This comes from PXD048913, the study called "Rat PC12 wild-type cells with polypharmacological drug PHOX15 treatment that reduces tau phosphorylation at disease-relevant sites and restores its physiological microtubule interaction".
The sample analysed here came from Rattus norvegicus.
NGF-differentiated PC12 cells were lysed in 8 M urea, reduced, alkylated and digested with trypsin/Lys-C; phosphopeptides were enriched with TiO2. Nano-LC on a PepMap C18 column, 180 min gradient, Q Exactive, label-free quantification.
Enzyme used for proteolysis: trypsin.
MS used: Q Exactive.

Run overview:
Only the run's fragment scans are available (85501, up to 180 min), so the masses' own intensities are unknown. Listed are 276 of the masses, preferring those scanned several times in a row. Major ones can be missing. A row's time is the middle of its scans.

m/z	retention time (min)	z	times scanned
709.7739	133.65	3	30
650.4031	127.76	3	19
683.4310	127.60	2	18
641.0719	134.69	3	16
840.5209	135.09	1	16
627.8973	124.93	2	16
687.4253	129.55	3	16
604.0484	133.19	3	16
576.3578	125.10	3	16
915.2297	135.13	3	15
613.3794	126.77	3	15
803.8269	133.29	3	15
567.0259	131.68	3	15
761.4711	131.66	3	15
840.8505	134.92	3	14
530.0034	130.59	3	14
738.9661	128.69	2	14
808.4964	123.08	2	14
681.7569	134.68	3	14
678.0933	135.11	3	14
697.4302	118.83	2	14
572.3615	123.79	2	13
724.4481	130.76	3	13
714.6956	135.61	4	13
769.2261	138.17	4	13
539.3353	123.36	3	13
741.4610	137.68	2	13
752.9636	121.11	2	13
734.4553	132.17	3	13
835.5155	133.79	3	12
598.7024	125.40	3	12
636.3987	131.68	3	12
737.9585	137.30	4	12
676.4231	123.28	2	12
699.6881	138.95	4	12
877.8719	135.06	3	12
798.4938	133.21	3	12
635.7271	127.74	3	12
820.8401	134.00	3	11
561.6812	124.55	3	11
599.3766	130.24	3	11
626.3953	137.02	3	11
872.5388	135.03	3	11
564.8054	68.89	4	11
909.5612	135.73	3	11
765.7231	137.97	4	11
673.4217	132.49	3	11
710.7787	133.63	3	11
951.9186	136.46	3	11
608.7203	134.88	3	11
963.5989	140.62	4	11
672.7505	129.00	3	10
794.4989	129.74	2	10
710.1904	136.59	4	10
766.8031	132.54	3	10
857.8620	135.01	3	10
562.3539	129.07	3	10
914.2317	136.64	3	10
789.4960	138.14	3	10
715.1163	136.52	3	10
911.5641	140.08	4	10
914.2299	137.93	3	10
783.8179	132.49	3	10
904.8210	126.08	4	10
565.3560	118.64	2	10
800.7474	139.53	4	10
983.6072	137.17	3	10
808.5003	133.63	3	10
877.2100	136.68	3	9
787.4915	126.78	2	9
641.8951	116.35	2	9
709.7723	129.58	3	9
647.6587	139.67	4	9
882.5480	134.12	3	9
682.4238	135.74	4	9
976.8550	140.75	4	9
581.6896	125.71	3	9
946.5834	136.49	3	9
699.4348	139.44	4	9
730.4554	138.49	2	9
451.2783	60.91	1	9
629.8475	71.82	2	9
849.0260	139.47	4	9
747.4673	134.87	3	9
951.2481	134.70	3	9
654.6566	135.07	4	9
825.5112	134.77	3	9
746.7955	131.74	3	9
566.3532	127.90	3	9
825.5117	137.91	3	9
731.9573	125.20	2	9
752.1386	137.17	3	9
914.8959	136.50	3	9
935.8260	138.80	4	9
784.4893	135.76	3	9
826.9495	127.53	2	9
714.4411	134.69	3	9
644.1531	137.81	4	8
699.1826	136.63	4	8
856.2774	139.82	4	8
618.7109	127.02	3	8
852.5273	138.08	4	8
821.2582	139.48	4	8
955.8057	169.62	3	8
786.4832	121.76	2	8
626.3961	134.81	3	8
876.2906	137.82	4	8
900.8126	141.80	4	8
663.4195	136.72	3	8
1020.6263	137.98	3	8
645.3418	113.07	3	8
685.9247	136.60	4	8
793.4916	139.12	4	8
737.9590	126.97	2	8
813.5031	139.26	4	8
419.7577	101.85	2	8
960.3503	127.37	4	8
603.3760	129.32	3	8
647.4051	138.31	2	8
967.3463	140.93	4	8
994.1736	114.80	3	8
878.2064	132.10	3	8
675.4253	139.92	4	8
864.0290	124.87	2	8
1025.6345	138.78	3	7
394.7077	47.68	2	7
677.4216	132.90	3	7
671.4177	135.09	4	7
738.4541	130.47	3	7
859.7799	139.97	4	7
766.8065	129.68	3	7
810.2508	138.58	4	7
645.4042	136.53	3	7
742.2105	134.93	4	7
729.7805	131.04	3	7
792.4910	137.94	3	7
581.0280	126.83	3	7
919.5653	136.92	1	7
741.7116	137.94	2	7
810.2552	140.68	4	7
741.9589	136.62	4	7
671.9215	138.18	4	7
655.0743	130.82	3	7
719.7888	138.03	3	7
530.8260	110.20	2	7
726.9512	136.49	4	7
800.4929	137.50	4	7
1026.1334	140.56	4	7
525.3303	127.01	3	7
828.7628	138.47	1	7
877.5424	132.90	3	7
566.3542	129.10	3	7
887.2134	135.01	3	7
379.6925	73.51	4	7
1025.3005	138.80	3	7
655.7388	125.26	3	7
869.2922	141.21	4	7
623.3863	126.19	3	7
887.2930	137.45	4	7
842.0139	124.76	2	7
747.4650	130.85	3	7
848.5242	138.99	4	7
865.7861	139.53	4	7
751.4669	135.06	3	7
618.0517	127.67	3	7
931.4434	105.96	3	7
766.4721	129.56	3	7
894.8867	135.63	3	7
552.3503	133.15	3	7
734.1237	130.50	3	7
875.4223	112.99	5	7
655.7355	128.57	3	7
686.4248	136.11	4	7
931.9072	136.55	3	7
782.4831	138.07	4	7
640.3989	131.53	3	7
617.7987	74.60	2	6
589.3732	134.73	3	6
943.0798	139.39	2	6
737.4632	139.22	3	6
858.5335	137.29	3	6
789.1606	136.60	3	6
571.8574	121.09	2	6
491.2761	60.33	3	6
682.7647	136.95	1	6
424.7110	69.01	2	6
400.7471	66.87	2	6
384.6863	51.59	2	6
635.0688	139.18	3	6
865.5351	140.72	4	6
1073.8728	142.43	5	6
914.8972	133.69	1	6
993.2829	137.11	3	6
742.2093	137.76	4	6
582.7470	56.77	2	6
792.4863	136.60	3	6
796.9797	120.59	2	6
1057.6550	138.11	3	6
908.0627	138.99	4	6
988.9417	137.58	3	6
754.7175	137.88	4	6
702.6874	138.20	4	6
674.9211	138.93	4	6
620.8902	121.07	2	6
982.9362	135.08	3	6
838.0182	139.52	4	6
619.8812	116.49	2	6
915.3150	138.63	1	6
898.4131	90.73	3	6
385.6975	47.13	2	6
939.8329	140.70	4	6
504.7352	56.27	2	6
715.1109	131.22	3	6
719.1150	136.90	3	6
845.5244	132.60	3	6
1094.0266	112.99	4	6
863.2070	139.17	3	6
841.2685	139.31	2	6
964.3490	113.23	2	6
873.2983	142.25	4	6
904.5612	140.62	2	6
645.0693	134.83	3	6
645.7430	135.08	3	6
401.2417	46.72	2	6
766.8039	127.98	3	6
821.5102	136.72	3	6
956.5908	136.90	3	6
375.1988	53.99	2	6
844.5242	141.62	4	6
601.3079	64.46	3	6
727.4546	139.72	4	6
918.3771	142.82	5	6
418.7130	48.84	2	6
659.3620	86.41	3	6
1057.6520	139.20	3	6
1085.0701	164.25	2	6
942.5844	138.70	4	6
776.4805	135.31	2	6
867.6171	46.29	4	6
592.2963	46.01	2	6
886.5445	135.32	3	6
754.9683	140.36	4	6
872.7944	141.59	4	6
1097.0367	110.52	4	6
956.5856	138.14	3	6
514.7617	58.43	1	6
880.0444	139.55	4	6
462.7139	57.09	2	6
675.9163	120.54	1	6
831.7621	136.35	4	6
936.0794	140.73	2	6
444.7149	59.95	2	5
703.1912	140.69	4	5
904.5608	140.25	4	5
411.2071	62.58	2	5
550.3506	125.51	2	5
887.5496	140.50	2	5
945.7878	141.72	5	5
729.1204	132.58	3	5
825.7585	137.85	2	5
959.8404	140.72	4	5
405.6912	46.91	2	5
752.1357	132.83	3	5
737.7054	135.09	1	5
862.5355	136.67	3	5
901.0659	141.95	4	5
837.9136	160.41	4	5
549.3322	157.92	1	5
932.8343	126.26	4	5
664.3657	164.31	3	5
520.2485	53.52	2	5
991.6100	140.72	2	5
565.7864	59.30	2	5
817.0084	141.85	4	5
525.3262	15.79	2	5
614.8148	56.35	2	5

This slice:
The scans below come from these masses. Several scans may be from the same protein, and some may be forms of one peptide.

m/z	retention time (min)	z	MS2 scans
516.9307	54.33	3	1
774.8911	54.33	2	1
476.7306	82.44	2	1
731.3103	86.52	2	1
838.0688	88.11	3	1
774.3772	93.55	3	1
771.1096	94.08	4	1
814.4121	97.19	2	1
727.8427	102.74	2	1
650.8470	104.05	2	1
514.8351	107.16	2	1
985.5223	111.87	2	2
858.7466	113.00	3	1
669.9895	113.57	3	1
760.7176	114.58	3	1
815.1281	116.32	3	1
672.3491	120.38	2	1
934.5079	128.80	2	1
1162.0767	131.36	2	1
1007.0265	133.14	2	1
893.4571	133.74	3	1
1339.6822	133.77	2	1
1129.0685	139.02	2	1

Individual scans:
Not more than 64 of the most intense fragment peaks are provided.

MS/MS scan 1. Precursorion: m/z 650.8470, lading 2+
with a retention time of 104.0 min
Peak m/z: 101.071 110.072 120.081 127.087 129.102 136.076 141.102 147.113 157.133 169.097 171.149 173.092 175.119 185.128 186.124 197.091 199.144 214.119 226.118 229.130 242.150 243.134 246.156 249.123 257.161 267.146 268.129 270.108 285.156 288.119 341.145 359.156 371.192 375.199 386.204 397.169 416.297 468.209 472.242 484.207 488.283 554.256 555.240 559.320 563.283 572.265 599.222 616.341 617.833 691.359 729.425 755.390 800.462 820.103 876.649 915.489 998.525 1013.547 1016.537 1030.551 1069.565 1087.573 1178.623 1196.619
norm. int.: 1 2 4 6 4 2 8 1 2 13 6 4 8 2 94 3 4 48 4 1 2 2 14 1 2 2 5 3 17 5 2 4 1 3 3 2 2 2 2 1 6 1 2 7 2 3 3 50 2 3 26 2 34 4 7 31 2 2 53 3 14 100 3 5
Interpretation: NVATDALGALEAR
Match confidence: 99%
Protein: Receptor expression-enhancing protein 6 (Reep6, Q5XI60)
Annotation:
1087.573 y11
186.124 a2
1016.537 y10
616.341 y6
214.119 b2
800.462 y8
915.489 y9
729.425 y7
285.156 b3
1069.565 y11-H2O
246.156 y2
175.119 y1
559.320 y5
488.283 y4
288.119 int(ATD)
268.129 b3-NH3
173.092 int(AT)
359.156 int(ATDA)
375.199 y3
197.091 b2-NH3
572.265 b6
386.204 b4
270.108 int(ATD-H2O)
185.128 int(AL)
157.133 int(AL-CO)
998.525 y10-H2O
267.146 b3-H2O
243.134 int(LE)
555.240 b6-NH3
242.150 int(ALG)
257.161 a3
229.130 y2-NH3
554.256 b6-H2O
371.192 int(GALE)
484.207 b5-NH3

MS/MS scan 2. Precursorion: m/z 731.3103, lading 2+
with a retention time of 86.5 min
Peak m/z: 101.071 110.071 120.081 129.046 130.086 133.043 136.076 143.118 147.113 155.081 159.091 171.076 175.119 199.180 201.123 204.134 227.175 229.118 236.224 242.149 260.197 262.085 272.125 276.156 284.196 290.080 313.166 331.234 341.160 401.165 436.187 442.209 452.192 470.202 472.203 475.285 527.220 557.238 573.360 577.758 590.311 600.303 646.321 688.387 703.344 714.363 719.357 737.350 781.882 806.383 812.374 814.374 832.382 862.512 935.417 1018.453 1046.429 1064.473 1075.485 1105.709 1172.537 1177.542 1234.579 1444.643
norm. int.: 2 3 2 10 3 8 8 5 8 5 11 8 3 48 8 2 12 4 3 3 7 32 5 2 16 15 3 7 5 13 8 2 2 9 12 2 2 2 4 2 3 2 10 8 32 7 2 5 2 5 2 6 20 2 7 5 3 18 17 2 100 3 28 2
Interpretation: C(+57.02)EPGWEGPLC(+57.02)EK
Match confidence: 99%
Protein: Protein delta homolog 1 (Dlk1, O70534)
Annotation:
1172.537 y10
703.344 y6
262.085 a2
832.382 y7
1075.485 y9
290.080 b2
159.091 Imm-W
646.321 y5
470.202 int(EPGW)
133.043 a1
147.113 y1
436.187 y3
814.374 y7-H2O
155.081 int(PG)
341.160 int(PGW)
1018.453 y8
130.086 y1-NH3
527.220 int(PGWEG)
276.156 y2
577.758 y10-H2O²⁺
Probably co-isolated: IIGIEESEDSQLK, 2+, precursor 730.88. Ions: b2 227.175, y2 260.197, b3 284.196, y4 475.285, y5 590.311, y6 719.357, y7 806.383, y9 1064.473, y11 1234.579

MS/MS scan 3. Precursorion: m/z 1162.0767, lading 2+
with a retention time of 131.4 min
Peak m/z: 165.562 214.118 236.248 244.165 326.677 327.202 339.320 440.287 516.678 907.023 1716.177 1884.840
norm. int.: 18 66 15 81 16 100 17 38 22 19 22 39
Interpretation: (+43.01)-GLLLSC(+57.02)IEDKNPC(+57.02)IFFEPK
Match confidence: 40%
Other contenders: other 60%
Protein: 2-oxoisovalerate dehydrogenase subunit beta, mitochondrial (Bckdhb, P35738), if the peptide is right
Annotation:
327.202 b3
244.165 y2
214.118 b2
440.287 b4

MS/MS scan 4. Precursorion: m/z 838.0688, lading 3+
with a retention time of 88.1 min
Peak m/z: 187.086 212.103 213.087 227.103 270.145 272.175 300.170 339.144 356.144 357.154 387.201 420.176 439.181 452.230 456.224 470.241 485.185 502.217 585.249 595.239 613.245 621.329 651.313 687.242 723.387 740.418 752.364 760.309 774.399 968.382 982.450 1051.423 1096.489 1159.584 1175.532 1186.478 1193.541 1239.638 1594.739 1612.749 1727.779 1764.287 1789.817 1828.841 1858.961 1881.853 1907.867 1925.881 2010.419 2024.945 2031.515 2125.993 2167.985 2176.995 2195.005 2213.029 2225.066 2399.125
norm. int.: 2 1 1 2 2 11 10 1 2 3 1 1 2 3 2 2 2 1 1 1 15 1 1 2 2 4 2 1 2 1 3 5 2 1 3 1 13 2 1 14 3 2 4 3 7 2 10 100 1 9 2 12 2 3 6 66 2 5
Interpretation: IWSTVPTDEEDEIQEPTNRPR
Match confidence: 99%
Protein: Ribosome biogenesis protein WDR12 (Wdr12, P61480)
Annotation:
1925.881 y16
2213.029 y19
1612.749 y13
2125.993 y18
272.175 y2
300.170 b2
1907.867 y16-H2O
2024.945 y17
2195.005 y19-H2O
2399.125 y20
740.418 y6
1828.841 y15
1727.779 y14
723.387 y6-NH3
1239.638 y10
687.242 int(PTDEED)
470.241 b4-H2O
227.103 int(EP)
1594.739 y13-H2O
387.201 b3

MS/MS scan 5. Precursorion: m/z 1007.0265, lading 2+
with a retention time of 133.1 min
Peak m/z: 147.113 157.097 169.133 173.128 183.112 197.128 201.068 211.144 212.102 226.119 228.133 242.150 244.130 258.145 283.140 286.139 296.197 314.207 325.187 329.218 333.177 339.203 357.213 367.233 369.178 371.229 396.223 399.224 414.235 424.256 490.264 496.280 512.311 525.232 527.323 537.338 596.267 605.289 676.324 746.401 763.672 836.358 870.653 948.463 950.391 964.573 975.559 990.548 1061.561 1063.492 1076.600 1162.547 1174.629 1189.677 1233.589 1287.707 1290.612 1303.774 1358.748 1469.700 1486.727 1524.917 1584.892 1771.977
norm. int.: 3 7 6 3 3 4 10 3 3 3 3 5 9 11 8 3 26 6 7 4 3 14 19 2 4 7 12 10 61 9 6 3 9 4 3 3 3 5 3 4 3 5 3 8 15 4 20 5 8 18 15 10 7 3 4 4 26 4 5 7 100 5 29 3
Interpretation: (+43.01)-ISLGLPVGAVINC(+57.02)ADNTGAK
Match confidence: 90%
Protein: Large ribosomal subunit protein uL14 (Rpl23, P62832)
Annotation:
1486.727 y15
414.235 b4
1290.612 y13
357.213 b3
1063.492 y10
950.391 y9
339.203 b3-H2O
396.223 b4-H2O
258.145 y3-NH3
1162.547 y11
244.130 b2
424.256 int(PVGAV)
1469.700 y15-NH3
325.187 int(PVGA)
371.229 int(SLGL)
157.097 b1
169.133 int(PV-CO)
490.264 y5
605.289 y6
836.358 y8
197.128 int(PV)
329.218 a3
1233.589 y12
537.338 int(PVGAVI)
228.133 int(IN)
676.324 y7
211.144 int(LP)
147.113 y1
226.119 b2-H2O
527.323 b5
367.233 int(GLPV)

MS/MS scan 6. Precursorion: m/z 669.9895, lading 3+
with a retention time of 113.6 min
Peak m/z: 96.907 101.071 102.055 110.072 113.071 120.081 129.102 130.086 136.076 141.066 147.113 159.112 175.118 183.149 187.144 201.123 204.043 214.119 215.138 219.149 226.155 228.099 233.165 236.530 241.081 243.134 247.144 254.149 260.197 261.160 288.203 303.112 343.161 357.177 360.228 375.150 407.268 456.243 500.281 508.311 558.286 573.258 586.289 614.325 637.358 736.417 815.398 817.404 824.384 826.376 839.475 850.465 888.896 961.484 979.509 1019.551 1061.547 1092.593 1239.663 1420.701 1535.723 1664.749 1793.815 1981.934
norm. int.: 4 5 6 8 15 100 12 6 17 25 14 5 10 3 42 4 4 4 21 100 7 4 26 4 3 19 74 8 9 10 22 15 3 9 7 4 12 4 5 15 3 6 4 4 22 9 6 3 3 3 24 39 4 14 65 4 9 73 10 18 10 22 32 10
Interpretation: TLEEDVMEAMGIQETRR
Match confidence: 75%
Other contenders: TKPEASGTDNEDKVM(+15.99)EIK 5%; other 20%
Protein: Large ribosomal subunit protein uL24m (Mrpl24, Q66H47), if the peptide is right
Annotation under the best match:
187.144 a2
1793.815 y15
215.138 b2
1420.701 y12
1535.723 y13
175.118 y1
1061.547 y9
102.055 Imm-E
101.071 Imm-Q
888.896 y15-NH3²⁺
Probably co-isolated: VFLENVETFIK, 2+, precursor 669.87. Ions: y1 147.113, b2 247.144, y2 260.197, b3 360.228, y4 508.311, y6 736.417, y7 850.465, y8 979.509, y9 1092.593, y10 1239.663

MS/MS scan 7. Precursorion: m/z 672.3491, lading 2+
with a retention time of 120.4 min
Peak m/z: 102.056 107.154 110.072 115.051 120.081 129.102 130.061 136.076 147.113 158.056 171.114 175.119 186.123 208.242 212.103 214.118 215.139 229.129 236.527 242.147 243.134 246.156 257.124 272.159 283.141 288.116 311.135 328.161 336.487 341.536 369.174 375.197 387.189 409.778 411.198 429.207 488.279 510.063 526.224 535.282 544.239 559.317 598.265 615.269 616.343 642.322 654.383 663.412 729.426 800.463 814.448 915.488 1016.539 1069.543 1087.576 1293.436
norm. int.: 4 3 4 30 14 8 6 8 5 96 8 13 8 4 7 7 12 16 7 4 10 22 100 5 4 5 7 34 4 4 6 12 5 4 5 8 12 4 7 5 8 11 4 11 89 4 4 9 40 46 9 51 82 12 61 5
Relative to scan 1, the neutral mass is about 43.00 Da heavier. The peaks in common include that scan's y4, y5, y6, y7, y8, y9, y10 and y11. Shifted by that mass: scan 1's b2 to 257.124, b3 to 328.161, b4 to 429.207, b6 to 615.269.
Interpretation: (+43.01)-NVATDALGALEAR
Match confidence: 90%
Protein: Receptor expression-enhancing protein 6 (Reep6, Q5XI60)
Annotation:
257.124 b2
158.056 b1
616.343 y6
1016.539 y10
1087.576 y11
915.488 y9
800.463 y8
729.426 y7
328.161 b3
246.156 y2
229.129 a2
175.119 y1
375.197 y3
488.279 y4
215.139 int(LE-CO)
615.269 b6
559.317 y5
243.134 int(LE)
544.239 b5
429.207 b4
171.114 int(VA)
311.135 b3-NH3
526.224 b5-H2O
130.061 a1
272.159 int(VAT)
387.189 int(VATD)
411.198 b4-H2O
535.282 y11-H2O²⁺
102.056 Imm-E

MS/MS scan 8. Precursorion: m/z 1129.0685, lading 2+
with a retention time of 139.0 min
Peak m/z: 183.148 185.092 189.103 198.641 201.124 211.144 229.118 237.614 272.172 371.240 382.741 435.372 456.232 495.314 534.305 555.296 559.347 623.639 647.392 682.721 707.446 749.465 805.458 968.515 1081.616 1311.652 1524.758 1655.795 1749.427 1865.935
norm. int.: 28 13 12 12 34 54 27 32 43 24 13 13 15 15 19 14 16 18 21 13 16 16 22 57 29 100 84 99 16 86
Interpretation: DLYPLMNVDDLYGTLYVPR
Match confidence: 99%
Protein: Sarcosine dehydrogenase, mitochondrial (Sardh, Q64380)
Annotation:
1311.652 y11
1655.795 y14
1865.935 y16
1524.758 y13
968.515 y8
211.144 int(PL)
272.172 y2
201.124 a2
1081.616 y9
183.148 int(PL-CO)
229.118 b2
371.240 y3
805.458 y7
647.392 y5
534.305 y4
555.296 int(PLMNV)

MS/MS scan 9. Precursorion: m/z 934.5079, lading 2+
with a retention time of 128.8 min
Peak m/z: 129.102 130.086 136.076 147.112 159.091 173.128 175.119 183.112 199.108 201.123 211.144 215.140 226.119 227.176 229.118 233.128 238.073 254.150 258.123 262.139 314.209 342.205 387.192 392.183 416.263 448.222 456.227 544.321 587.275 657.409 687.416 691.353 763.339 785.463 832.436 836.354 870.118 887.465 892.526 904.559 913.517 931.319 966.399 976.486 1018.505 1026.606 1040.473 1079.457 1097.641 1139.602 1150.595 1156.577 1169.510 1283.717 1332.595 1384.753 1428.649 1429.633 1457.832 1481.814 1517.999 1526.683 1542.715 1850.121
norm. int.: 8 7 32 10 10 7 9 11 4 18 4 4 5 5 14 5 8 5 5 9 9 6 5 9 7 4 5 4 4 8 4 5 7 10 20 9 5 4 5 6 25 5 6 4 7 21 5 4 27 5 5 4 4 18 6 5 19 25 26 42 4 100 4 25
Interpretation: GTLDPTWALQQLQQLR
Match confidence: 99%
Protein: Ab2-450 (Man2b2, Q7TP34)
Annotation:
1481.814 y12
1097.641 y9
913.517 y7
1026.606 y8
1283.717 y10
159.091 Imm-W
785.463 y6
175.119 y1
657.409 y5
416.263 y3
254.150 b3-H2O
387.192 b4
456.227 int(PTWA)
1384.753 y11
544.321 y4

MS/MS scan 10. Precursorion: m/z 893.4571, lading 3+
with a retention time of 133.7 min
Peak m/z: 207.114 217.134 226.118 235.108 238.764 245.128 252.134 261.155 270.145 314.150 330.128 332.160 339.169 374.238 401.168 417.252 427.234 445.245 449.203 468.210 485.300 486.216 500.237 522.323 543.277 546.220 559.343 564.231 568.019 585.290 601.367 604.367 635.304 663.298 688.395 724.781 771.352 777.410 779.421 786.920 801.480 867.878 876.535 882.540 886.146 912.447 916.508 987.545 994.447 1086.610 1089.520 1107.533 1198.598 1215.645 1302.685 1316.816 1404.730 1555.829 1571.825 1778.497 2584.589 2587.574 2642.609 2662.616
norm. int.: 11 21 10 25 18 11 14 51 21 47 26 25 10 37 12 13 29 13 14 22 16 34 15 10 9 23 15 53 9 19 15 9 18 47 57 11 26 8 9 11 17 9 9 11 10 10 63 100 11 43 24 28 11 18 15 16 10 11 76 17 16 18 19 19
Interpretation: YAVDDVPFSIPATSEVADLSNIINK
Match confidence: 99%
Protein: Ribosome biogenesis protein WDR12 (Wdr12, P61480)
Annotation:
987.545 y9
1571.825 y15
916.508 y8
688.395 y6
564.231 b5
261.155 y2
663.298 b6
314.150 int(PFS-H2O)
1086.610 y10
374.238 y3
486.216 int(PATSE)
1107.533 b10
330.128 int(VDD)
332.160 int(PFS)
235.108 b2
1089.520 b10-H2O
546.220 b5-H2O
270.145 int(PAT)
217.134 int(PF-CO)
585.290 int(PATSEV)
1215.645 y11
635.304 a6
801.480 y7
1302.685 y12
601.367 y5
449.203 b4
252.134 int(PAT-H2O)
445.245 int(PFSI)
401.168 int(AVDD)
245.128 int(PF)
207.114 a2
994.447 b9
777.410 y15-H2O²⁺

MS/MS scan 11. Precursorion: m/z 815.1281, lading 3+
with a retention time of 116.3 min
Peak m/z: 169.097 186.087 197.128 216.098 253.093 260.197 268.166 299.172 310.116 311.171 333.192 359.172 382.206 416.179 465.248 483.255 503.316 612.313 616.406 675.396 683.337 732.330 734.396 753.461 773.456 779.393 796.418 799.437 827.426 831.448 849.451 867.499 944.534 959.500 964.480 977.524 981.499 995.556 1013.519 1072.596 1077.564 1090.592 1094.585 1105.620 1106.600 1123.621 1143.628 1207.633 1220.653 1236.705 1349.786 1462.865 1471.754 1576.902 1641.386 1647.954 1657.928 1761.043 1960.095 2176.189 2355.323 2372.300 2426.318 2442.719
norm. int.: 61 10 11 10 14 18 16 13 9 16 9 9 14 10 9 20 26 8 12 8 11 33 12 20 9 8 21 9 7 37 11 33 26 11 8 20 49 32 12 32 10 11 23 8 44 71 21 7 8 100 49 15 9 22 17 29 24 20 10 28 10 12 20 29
Interpretation: APVNTAELANLLIQQNHIGSVIK
Match confidence: 99%
Protein: BRCA2 and CDKN1A interacting protein (Bccip, D3ZB65)
Annotation:
1236.705 y11
1123.621 y10
169.097 b2
1349.786 y12
981.499 b10
1106.600 y10-NH3
867.499 y8
995.556 y9
1647.954 y15
2176.189 y20
503.316 y5
1094.585 b11
1576.902 y14
796.418 b8
483.255 b5
753.461 y7
1761.043 y16
260.197 y2
268.166 b3
311.171 int(PVN)
1462.865 y13
382.206 b4
299.172 int(LAN)
2372.300 y22
616.406 y6
197.128 int(PV)
849.451 b9-H2O
683.337 b7
2355.323 y22-NH3
1077.564 b11-NH3
216.098 int(NT)
416.179 int(NTAE)
186.087 int(AN)
465.248 b5-H2O
779.393 b8-NH3
675.396 y12²⁺
1105.620 y10-H2O
964.480 b10-NH3
Probably co-isolated: SVLDAAQIVGLNC(+57.02)LR, 2+, precursor 814.94. Ions: y7 831.448, y8 944.534, y9 1072.596, y10 1143.628

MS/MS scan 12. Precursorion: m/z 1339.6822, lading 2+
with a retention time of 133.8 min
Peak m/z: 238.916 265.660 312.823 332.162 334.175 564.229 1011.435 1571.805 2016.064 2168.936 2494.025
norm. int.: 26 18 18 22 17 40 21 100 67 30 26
Interpretation: YAVDDVPFSIPATSEVADLSNIINK
Match confidence: 60%
Other contenders: other 40%
Protein: Ribosome biogenesis protein WDR12 (Wdr12, P61480), if the peptide is right
Annotation:
1571.805 y15
2016.064 y19
564.229 b5
332.162 int(PFS)
334.175 b3

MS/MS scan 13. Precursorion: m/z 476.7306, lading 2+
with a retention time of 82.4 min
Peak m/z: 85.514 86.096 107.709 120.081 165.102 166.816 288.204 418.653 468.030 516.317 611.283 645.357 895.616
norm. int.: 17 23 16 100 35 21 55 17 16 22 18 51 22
Interpretation: FC(+57.02)EIDIR
Match confidence: 98%
Protein: Protein delta homolog 1 (Dlk1, O70534)
Annotation:
120.081 Imm-F
288.204 y2
645.357 y5
86.096 Imm-L/I
516.317 y4

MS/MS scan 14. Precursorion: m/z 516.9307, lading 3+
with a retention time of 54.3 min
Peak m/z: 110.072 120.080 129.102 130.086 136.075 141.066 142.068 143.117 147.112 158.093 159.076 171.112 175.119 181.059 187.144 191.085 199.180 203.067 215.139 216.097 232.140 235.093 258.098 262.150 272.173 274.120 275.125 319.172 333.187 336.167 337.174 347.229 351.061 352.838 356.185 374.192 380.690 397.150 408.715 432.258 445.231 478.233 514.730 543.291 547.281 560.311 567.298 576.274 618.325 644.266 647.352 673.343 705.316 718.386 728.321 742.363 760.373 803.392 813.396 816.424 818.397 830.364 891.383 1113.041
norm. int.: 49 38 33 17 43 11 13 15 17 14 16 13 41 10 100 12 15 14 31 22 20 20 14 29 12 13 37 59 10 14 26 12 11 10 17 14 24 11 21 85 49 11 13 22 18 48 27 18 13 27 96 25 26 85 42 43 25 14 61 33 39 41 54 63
Interpretation: HHVALDSAASQLSGR
Match confidence: 90%
Protein: Receptor expression-enhancing protein 6 (Reep6, Q5XI60)
Annotation:
647.352 y6
432.258 y4
718.386 y7
813.396 b8-H2O
319.172 y3
110.072 Imm-H
445.231 b4
560.311 y5
742.363 b7-H2O
175.119 y1
275.125 b2
337.174 b6²⁺
760.373 b7
673.343 b6
380.690 b7²⁺
543.291 y5-NH3
216.097 int(SQ)
232.140 y2
356.185 b3-H2O
159.076 int(SA)
143.117 int(VA-CO)
203.067 int(DS)
374.192 b3
158.093 y1-NH3
171.112 int(VA)
141.066 int(SA-H2O)

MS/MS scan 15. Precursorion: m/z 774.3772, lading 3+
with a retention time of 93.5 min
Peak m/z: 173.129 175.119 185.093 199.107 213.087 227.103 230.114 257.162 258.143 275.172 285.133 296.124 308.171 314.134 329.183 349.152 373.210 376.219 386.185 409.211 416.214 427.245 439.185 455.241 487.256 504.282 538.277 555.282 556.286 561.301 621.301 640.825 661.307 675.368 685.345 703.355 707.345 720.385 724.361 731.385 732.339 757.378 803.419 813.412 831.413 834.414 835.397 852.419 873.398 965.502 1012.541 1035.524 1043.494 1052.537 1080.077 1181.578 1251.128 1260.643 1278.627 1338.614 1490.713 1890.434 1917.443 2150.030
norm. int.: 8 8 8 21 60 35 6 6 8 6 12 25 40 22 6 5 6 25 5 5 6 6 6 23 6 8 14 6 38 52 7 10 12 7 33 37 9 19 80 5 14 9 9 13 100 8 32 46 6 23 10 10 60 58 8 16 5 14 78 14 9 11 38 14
Interpretation: VAHFTFQPDPESLQYGQTQK
Match confidence: 99%
Protein: 2-oxoisovalerate dehydrogenase subunit beta, mitochondrial (Bckdhb, P35738)
Annotation:
831.413 b7
724.361 y6
1278.627 y11
1043.494 b9
213.087 int(PD)
1052.537 y9
561.301 y5
852.419 y7
308.171 b3
556.286 b5
703.355 b6
227.103 int(PE)
685.345 b6-H2O
835.397 y7-NH3
296.124 int(PES-H2O)
376.219 y3
965.502 y8
455.241 b4
314.134 int(PES)
199.107 int(PE-CO)
1181.578 y10
1338.614 b12-H2O
538.277 b5-H2O
813.412 b7-H2O
285.133 int(HF)
803.419 a7
1490.713 y13
258.143 y2-NH3
185.093 int(PD-CO)
504.282 y4
834.414 y7-H2O
487.256 y4-NH3
329.183 int(SLQ)
275.172 y2
427.245 a4
416.214 b7²⁺
257.162 y2-H2O
439.185 int(PDPE)
230.114 int(QT)
349.152 int(QYG)
386.185 int(HFT)

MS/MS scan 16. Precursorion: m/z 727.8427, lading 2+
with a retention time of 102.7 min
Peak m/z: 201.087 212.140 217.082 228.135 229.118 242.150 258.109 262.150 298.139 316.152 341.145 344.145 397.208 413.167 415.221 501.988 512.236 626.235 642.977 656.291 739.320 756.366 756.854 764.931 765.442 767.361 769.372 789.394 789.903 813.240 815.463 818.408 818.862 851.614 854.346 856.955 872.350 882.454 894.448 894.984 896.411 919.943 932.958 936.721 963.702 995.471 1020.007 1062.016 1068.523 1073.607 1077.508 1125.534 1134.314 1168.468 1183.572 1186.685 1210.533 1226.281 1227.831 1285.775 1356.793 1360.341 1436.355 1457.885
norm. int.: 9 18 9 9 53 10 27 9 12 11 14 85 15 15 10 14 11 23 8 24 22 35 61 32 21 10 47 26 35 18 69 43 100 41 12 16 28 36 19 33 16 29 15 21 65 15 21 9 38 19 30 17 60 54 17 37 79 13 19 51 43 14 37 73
Interpretation: GAEEWILSGSYDK
Match confidence: 90%
Protein: Ribosome biogenesis protein WDR12 (Wdr12, P61480)
Annotation:
769.372 y7
1068.523 y9
882.454 y8
258.109 b3
656.291 y6
512.236 y4
Probably co-isolated: HMDGGQIDGQEITATAVLAPWPRPPPR, 4+, precursor 728.37. Ions: b6 626.235, b7 739.320, b8 854.346, y9 1073.607, b11 1168.468, y10 1186.685, y12 1356.793

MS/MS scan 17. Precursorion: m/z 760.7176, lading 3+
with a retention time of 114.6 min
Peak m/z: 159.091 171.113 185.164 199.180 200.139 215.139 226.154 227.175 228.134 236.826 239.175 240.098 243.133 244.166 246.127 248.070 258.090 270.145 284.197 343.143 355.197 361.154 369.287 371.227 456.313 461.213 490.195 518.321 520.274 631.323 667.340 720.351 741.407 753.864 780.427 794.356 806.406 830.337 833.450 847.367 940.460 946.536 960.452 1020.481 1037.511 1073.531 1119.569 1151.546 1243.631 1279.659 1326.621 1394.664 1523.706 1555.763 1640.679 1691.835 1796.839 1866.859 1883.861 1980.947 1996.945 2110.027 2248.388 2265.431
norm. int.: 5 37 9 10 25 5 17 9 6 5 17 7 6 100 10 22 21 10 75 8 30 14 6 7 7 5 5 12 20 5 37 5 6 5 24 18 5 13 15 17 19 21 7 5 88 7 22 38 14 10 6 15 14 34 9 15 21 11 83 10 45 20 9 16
Interpretation: GLLLSC(+57.02)IEDKNPC(+57.02)IFFEPK
Match confidence: 99%
Protein: 2-oxoisovalerate dehydrogenase subunit beta, mitochondrial (Bckdhb, P35738)
Annotation:
244.166 y2
1037.511 y8
1883.861 y15
284.197 b3
1996.945 y16
1151.546 y9
171.113 b2
667.340 y5
355.197 y3-H2O
780.427 y6
248.070 int(SC(+57.02))
258.090 int(PC(+57.02))
1796.839 y14
520.274 y4
2110.027 y17
940.460 y7
794.356 int(PC(+57.02)IFFE)
226.154 y2-H2O
1394.664 y11
361.154 int(LSC(+57.02))
1243.631 b11
1523.706 y12
1866.859 y15-NH3
199.180 int(LL-CO)
1279.659 y10
227.175 int(LL)
343.143 int(LSC(+57.02)-H2O)
243.133 int(IE)
215.139 int(IE-CO)
490.195 int(SC(+57.02)IE)
631.323 y10-H2O²⁺
1020.481 y8-NH3
753.864 y12-NH3²⁺

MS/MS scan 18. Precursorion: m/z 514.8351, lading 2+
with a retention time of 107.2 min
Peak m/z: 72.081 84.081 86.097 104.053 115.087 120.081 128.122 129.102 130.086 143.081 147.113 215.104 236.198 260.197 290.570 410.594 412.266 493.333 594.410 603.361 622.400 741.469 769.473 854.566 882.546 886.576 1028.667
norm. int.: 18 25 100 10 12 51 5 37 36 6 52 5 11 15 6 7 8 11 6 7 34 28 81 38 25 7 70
Interpretation: (+43.01)-VIRPIFLK
Match confidence: 40%
Other contenders: (+43.01)-VIRPLFLK 40%; other 20%
Protein: Receptor expression-enhancing protein 6 (Reep6, Q5XI60) (or a close relative)
Annotation under the best match:
86.097 Imm-L/I
769.473 b6
147.113 y1
120.081 Imm-F
129.102 y1-H2O
130.086 y1-NH3
622.400 b5
882.546 b7
84.081 Imm-K-NH3
72.081 Imm-V
260.197 y2
115.087 a1
412.266 b3
886.576 y7
143.081 b1
594.410 a5

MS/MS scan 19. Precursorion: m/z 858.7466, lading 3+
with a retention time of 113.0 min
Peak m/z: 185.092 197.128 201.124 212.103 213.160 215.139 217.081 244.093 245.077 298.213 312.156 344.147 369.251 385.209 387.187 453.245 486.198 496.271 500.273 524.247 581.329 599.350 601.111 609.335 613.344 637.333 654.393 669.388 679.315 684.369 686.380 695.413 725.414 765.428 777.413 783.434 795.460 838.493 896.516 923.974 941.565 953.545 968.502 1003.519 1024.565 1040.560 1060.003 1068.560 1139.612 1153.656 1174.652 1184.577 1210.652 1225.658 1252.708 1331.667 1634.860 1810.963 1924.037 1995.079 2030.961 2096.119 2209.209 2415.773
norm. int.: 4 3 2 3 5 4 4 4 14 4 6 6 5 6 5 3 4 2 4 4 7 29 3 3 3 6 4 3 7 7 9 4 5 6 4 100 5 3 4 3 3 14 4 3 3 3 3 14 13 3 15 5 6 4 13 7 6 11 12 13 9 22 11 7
Interpretation: DEVLSPSWDTLFSGSQGQLHSGAR
Match confidence: 60%
Other contenders: other 40%
Protein: Collagen alpha-1(XVIII) chain (Col18a1, A0A8I6GLR1), if the peptide is right
Annotation:
245.077 b2
2030.961 y19
1331.667 y13
344.147 b3
1184.577 y12
217.081 a2
Probably co-isolated: VLGDTLLTKPVDIAADGLPSPNQLK, 3+, precursor 859.15. Ions: b2 213.160, b4 385.209, y5 599.350, y6 686.380, y7 783.434, y8 896.516, b9 941.565, y9 953.545, y11 1139.612, b12 1252.708

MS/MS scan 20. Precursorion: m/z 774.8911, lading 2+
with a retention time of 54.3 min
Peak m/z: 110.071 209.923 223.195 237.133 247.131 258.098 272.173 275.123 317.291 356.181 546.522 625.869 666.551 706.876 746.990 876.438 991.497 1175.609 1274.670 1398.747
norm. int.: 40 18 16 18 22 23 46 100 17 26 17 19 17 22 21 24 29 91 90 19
Interpretation: HHVALDSAASQLSGR
Match confidence: 90%
Protein: Receptor expression-enhancing protein 6 (Reep6, Q5XI60)
Annotation:
275.123 b2
1175.609 y12
1274.670 y13
110.071 Imm-H
991.497 y10
356.181 b3-H2O
876.438 y9
247.131 a2
237.133 int(HV)

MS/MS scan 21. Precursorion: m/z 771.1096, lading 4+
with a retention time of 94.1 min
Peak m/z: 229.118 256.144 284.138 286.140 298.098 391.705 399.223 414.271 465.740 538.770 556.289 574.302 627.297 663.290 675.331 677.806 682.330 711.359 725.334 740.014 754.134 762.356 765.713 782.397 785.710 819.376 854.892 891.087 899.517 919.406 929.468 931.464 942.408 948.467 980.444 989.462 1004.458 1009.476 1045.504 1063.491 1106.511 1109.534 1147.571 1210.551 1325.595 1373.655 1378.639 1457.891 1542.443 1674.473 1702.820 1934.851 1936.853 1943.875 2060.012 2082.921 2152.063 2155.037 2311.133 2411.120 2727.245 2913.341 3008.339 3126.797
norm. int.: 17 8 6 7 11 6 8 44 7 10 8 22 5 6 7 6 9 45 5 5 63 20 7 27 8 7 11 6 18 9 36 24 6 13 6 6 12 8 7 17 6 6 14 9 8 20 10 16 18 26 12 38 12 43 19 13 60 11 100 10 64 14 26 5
Interpretation: APWGC(+57.02)VGHGALYHSQSPEAFFAHC(+57.02)PGIK
Match confidence: 90%
Protein: 2-oxoisovalerate dehydrogenase subunit beta, mitochondrial (Bckdhb, P35738)
Annotation:
2727.245 y25
711.359 y6
414.271 y4
1934.851 b18
929.468 y8
782.397 y7
574.302 y5
1373.655 y12
2913.341 y26
1147.571 y10
854.892 b16²⁺
2411.120 y22
538.770 y9²⁺
1325.595 b24-H2O²⁺
391.705 y7²⁺
1106.511 b11

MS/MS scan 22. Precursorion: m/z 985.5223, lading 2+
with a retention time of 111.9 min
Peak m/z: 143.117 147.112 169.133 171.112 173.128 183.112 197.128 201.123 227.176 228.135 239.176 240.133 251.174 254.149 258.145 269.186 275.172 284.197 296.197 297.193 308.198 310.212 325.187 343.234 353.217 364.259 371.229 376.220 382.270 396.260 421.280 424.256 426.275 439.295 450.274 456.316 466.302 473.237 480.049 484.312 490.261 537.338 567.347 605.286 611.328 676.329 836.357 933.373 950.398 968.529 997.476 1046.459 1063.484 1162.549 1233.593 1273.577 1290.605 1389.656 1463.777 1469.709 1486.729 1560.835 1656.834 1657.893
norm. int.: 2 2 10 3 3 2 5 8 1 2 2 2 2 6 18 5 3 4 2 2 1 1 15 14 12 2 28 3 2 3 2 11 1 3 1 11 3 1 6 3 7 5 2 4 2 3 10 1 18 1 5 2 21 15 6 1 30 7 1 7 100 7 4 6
Relative to scan 5, this peptide measures about 43.01 Da lighter. Shared peaks include scan 5's y7, y8, y9, y10, y11, y12, y13 and y15. Moved by the same mass: that scan's b2 to 201.123, b4 to 371.229, b5 to 484.312.
Interpretation: ISLGLPVGAVINC(+57.02)ADNTGAK
Match confidence: 99%
Protein: Large ribosomal subunit protein uL14 (Rpl23, P62832)
Annotation:
1486.729 y15
1290.605 y13
371.229 b4
1063.484 y10
258.145 y3-NH3
950.398 y9
325.187 int(PVGA)
1162.549 y11
343.234 a4
353.217 b4-H2O
424.256 int(PVGAV)
456.316 a5
169.133 int(PV-CO)
836.357 y8
201.123 b2
1469.709 y15-NH3
490.261 y5
1233.593 y12
254.149 int(PVG)
197.128 int(PV)
537.338 int(PVGAVI)
1656.834 y17
605.286 y6
284.197 int(LGL)
676.329 y7
173.128 a2
466.302 b5-H2O
376.220 y4
484.312 b5
171.112 int(LG)
275.172 y3
296.197 b3-H2O
143.117 int(LG-CO)
228.135 int(IN)
183.112 b2-H2O
147.112 y1
1046.459 y10-NH3
933.373 y9-NH3
310.212 int(LPV)
473.237 y5-NH3
1273.577 y13-NH3

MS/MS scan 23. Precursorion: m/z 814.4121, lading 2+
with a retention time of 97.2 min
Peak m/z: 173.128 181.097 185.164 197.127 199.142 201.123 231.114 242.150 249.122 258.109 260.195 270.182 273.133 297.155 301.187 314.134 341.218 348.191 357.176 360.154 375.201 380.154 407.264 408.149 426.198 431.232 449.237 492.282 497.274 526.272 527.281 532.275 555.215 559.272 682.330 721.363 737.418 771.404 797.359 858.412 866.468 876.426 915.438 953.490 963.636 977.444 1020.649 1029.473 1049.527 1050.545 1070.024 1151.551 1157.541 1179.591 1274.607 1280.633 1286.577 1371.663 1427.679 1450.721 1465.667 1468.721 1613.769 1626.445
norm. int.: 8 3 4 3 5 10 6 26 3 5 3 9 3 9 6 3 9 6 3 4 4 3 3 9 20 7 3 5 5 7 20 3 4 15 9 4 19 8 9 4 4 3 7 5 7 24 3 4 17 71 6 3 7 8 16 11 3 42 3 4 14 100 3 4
Interpretation: SLFTEPSEPLPEGPK
Match confidence: 99%
Protein: Probable proton-coupled zinc antiporter SLC30A3 (Slc30a3, Q6QIX3)
Annotation:
1050.545 y10
527.281 y5
737.418 y7
1280.633 y12
201.123 b2
173.128 a2
1179.591 y11
431.232 b4-H2O
301.187 y3
348.191 b3
953.490 y9
866.468 y8
449.237 b4
314.134 int(EPS)

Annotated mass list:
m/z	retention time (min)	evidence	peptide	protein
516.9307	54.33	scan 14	HHVALDSAASQLSGR	Reep6
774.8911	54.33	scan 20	HHVALDSAASQLSGR	Reep6
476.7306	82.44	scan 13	FC(+57.02)EIDIR	Dlk1
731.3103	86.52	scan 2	C(+57.02)EPGWEGPLC(+57.02)EK	Dlk1
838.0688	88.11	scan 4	IWSTVPTDEEDEIQEPTNRPR	Wdr12
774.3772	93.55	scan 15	VAHFTFQPDPESLQYGQTQK	Bckdhb
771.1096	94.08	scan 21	APWGC(+57.02)VGHGALYHSQSPEAFFAHC(+57.02)PGIK	Bckdhb
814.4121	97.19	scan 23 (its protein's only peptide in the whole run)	SLFTEPSEPLPEGPK	Slc30a3 (rests on one peptide)
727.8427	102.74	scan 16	GAEEWILSGSYDK	Wdr12
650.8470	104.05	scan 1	NVATDALGALEAR	Reep6
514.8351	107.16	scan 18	(+43.01)-VIRPIFLK (I or L uncertain)	Reep6 (or a close relative)
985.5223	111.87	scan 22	ISLGLPVGAVINC(+57.02)ADNTGAK	Rpl23
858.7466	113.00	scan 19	DEVLSPSWDTLFSGSQGQLHSGAR (uncertain)	Col18a1, if the peptide is right
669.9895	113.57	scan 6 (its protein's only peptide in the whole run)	TLEEDVMEAMGIQETRR (uncertain)	Mrpl24, if the peptide is right (rests on one peptide)
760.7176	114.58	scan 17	GLLLSC(+57.02)IEDKNPC(+57.02)IFFEPK	Bckdhb
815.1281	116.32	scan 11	APVNTAELANLLIQQNHIGSVIK	Bccip
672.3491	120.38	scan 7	(+43.01)-NVATDALGALEAR	Reep6
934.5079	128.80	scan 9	GTLDPTWALQQLQQLR	Man2b2
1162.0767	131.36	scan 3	(+43.01)-GLLLSC(+57.02)IEDKNPC(+57.02)IFFEPK (only a guess)	Bckdhb, if the peptide is right
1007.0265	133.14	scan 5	(+43.01)-ISLGLPVGAVINC(+57.02)ADNTGAK	Rpl23
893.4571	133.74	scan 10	YAVDDVPFSIPATSEVADLSNIINK	Wdr12
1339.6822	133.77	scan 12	YAVDDVPFSIPATSEVADLSNIINK (uncertain)	Wdr12, if the peptide is right
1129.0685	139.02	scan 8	DLYPLMNVDDLYGTLYVPR	Sardh

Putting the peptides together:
- Scans 1, 7, 14, 18 and 20: 3 peptides of Receptor expression-enhancing protein 6 (Reep6, Q5XI60). These scans cover residues 16-28 and 139-161 of its 211 residues. 1 of the peptides could also come from a close relative.
- Scans 2 and 13: 2 peptides of Protein delta homolog 1 (Dlk1, O70534). These scans cover residues 45-56 and 84-90 of its 383 residues.
- Scans 4, 10 and 16: 3 peptides of Ribosome biogenesis protein WDR12 (Wdr12, P61480). These scans cover residues 15-39, 109-121 and 215-235 of its 423 residues. Scan 12 may belong here too.
- Scans 15, 17 and 21: 3 peptides of 2-oxoisovalerate dehydrogenase subunit beta, mitochondrial (Bckdhb, P35738). These scans cover residues 49-68, 182-209 and 221-239 of its 390 residues. Scan 3 may belong here too.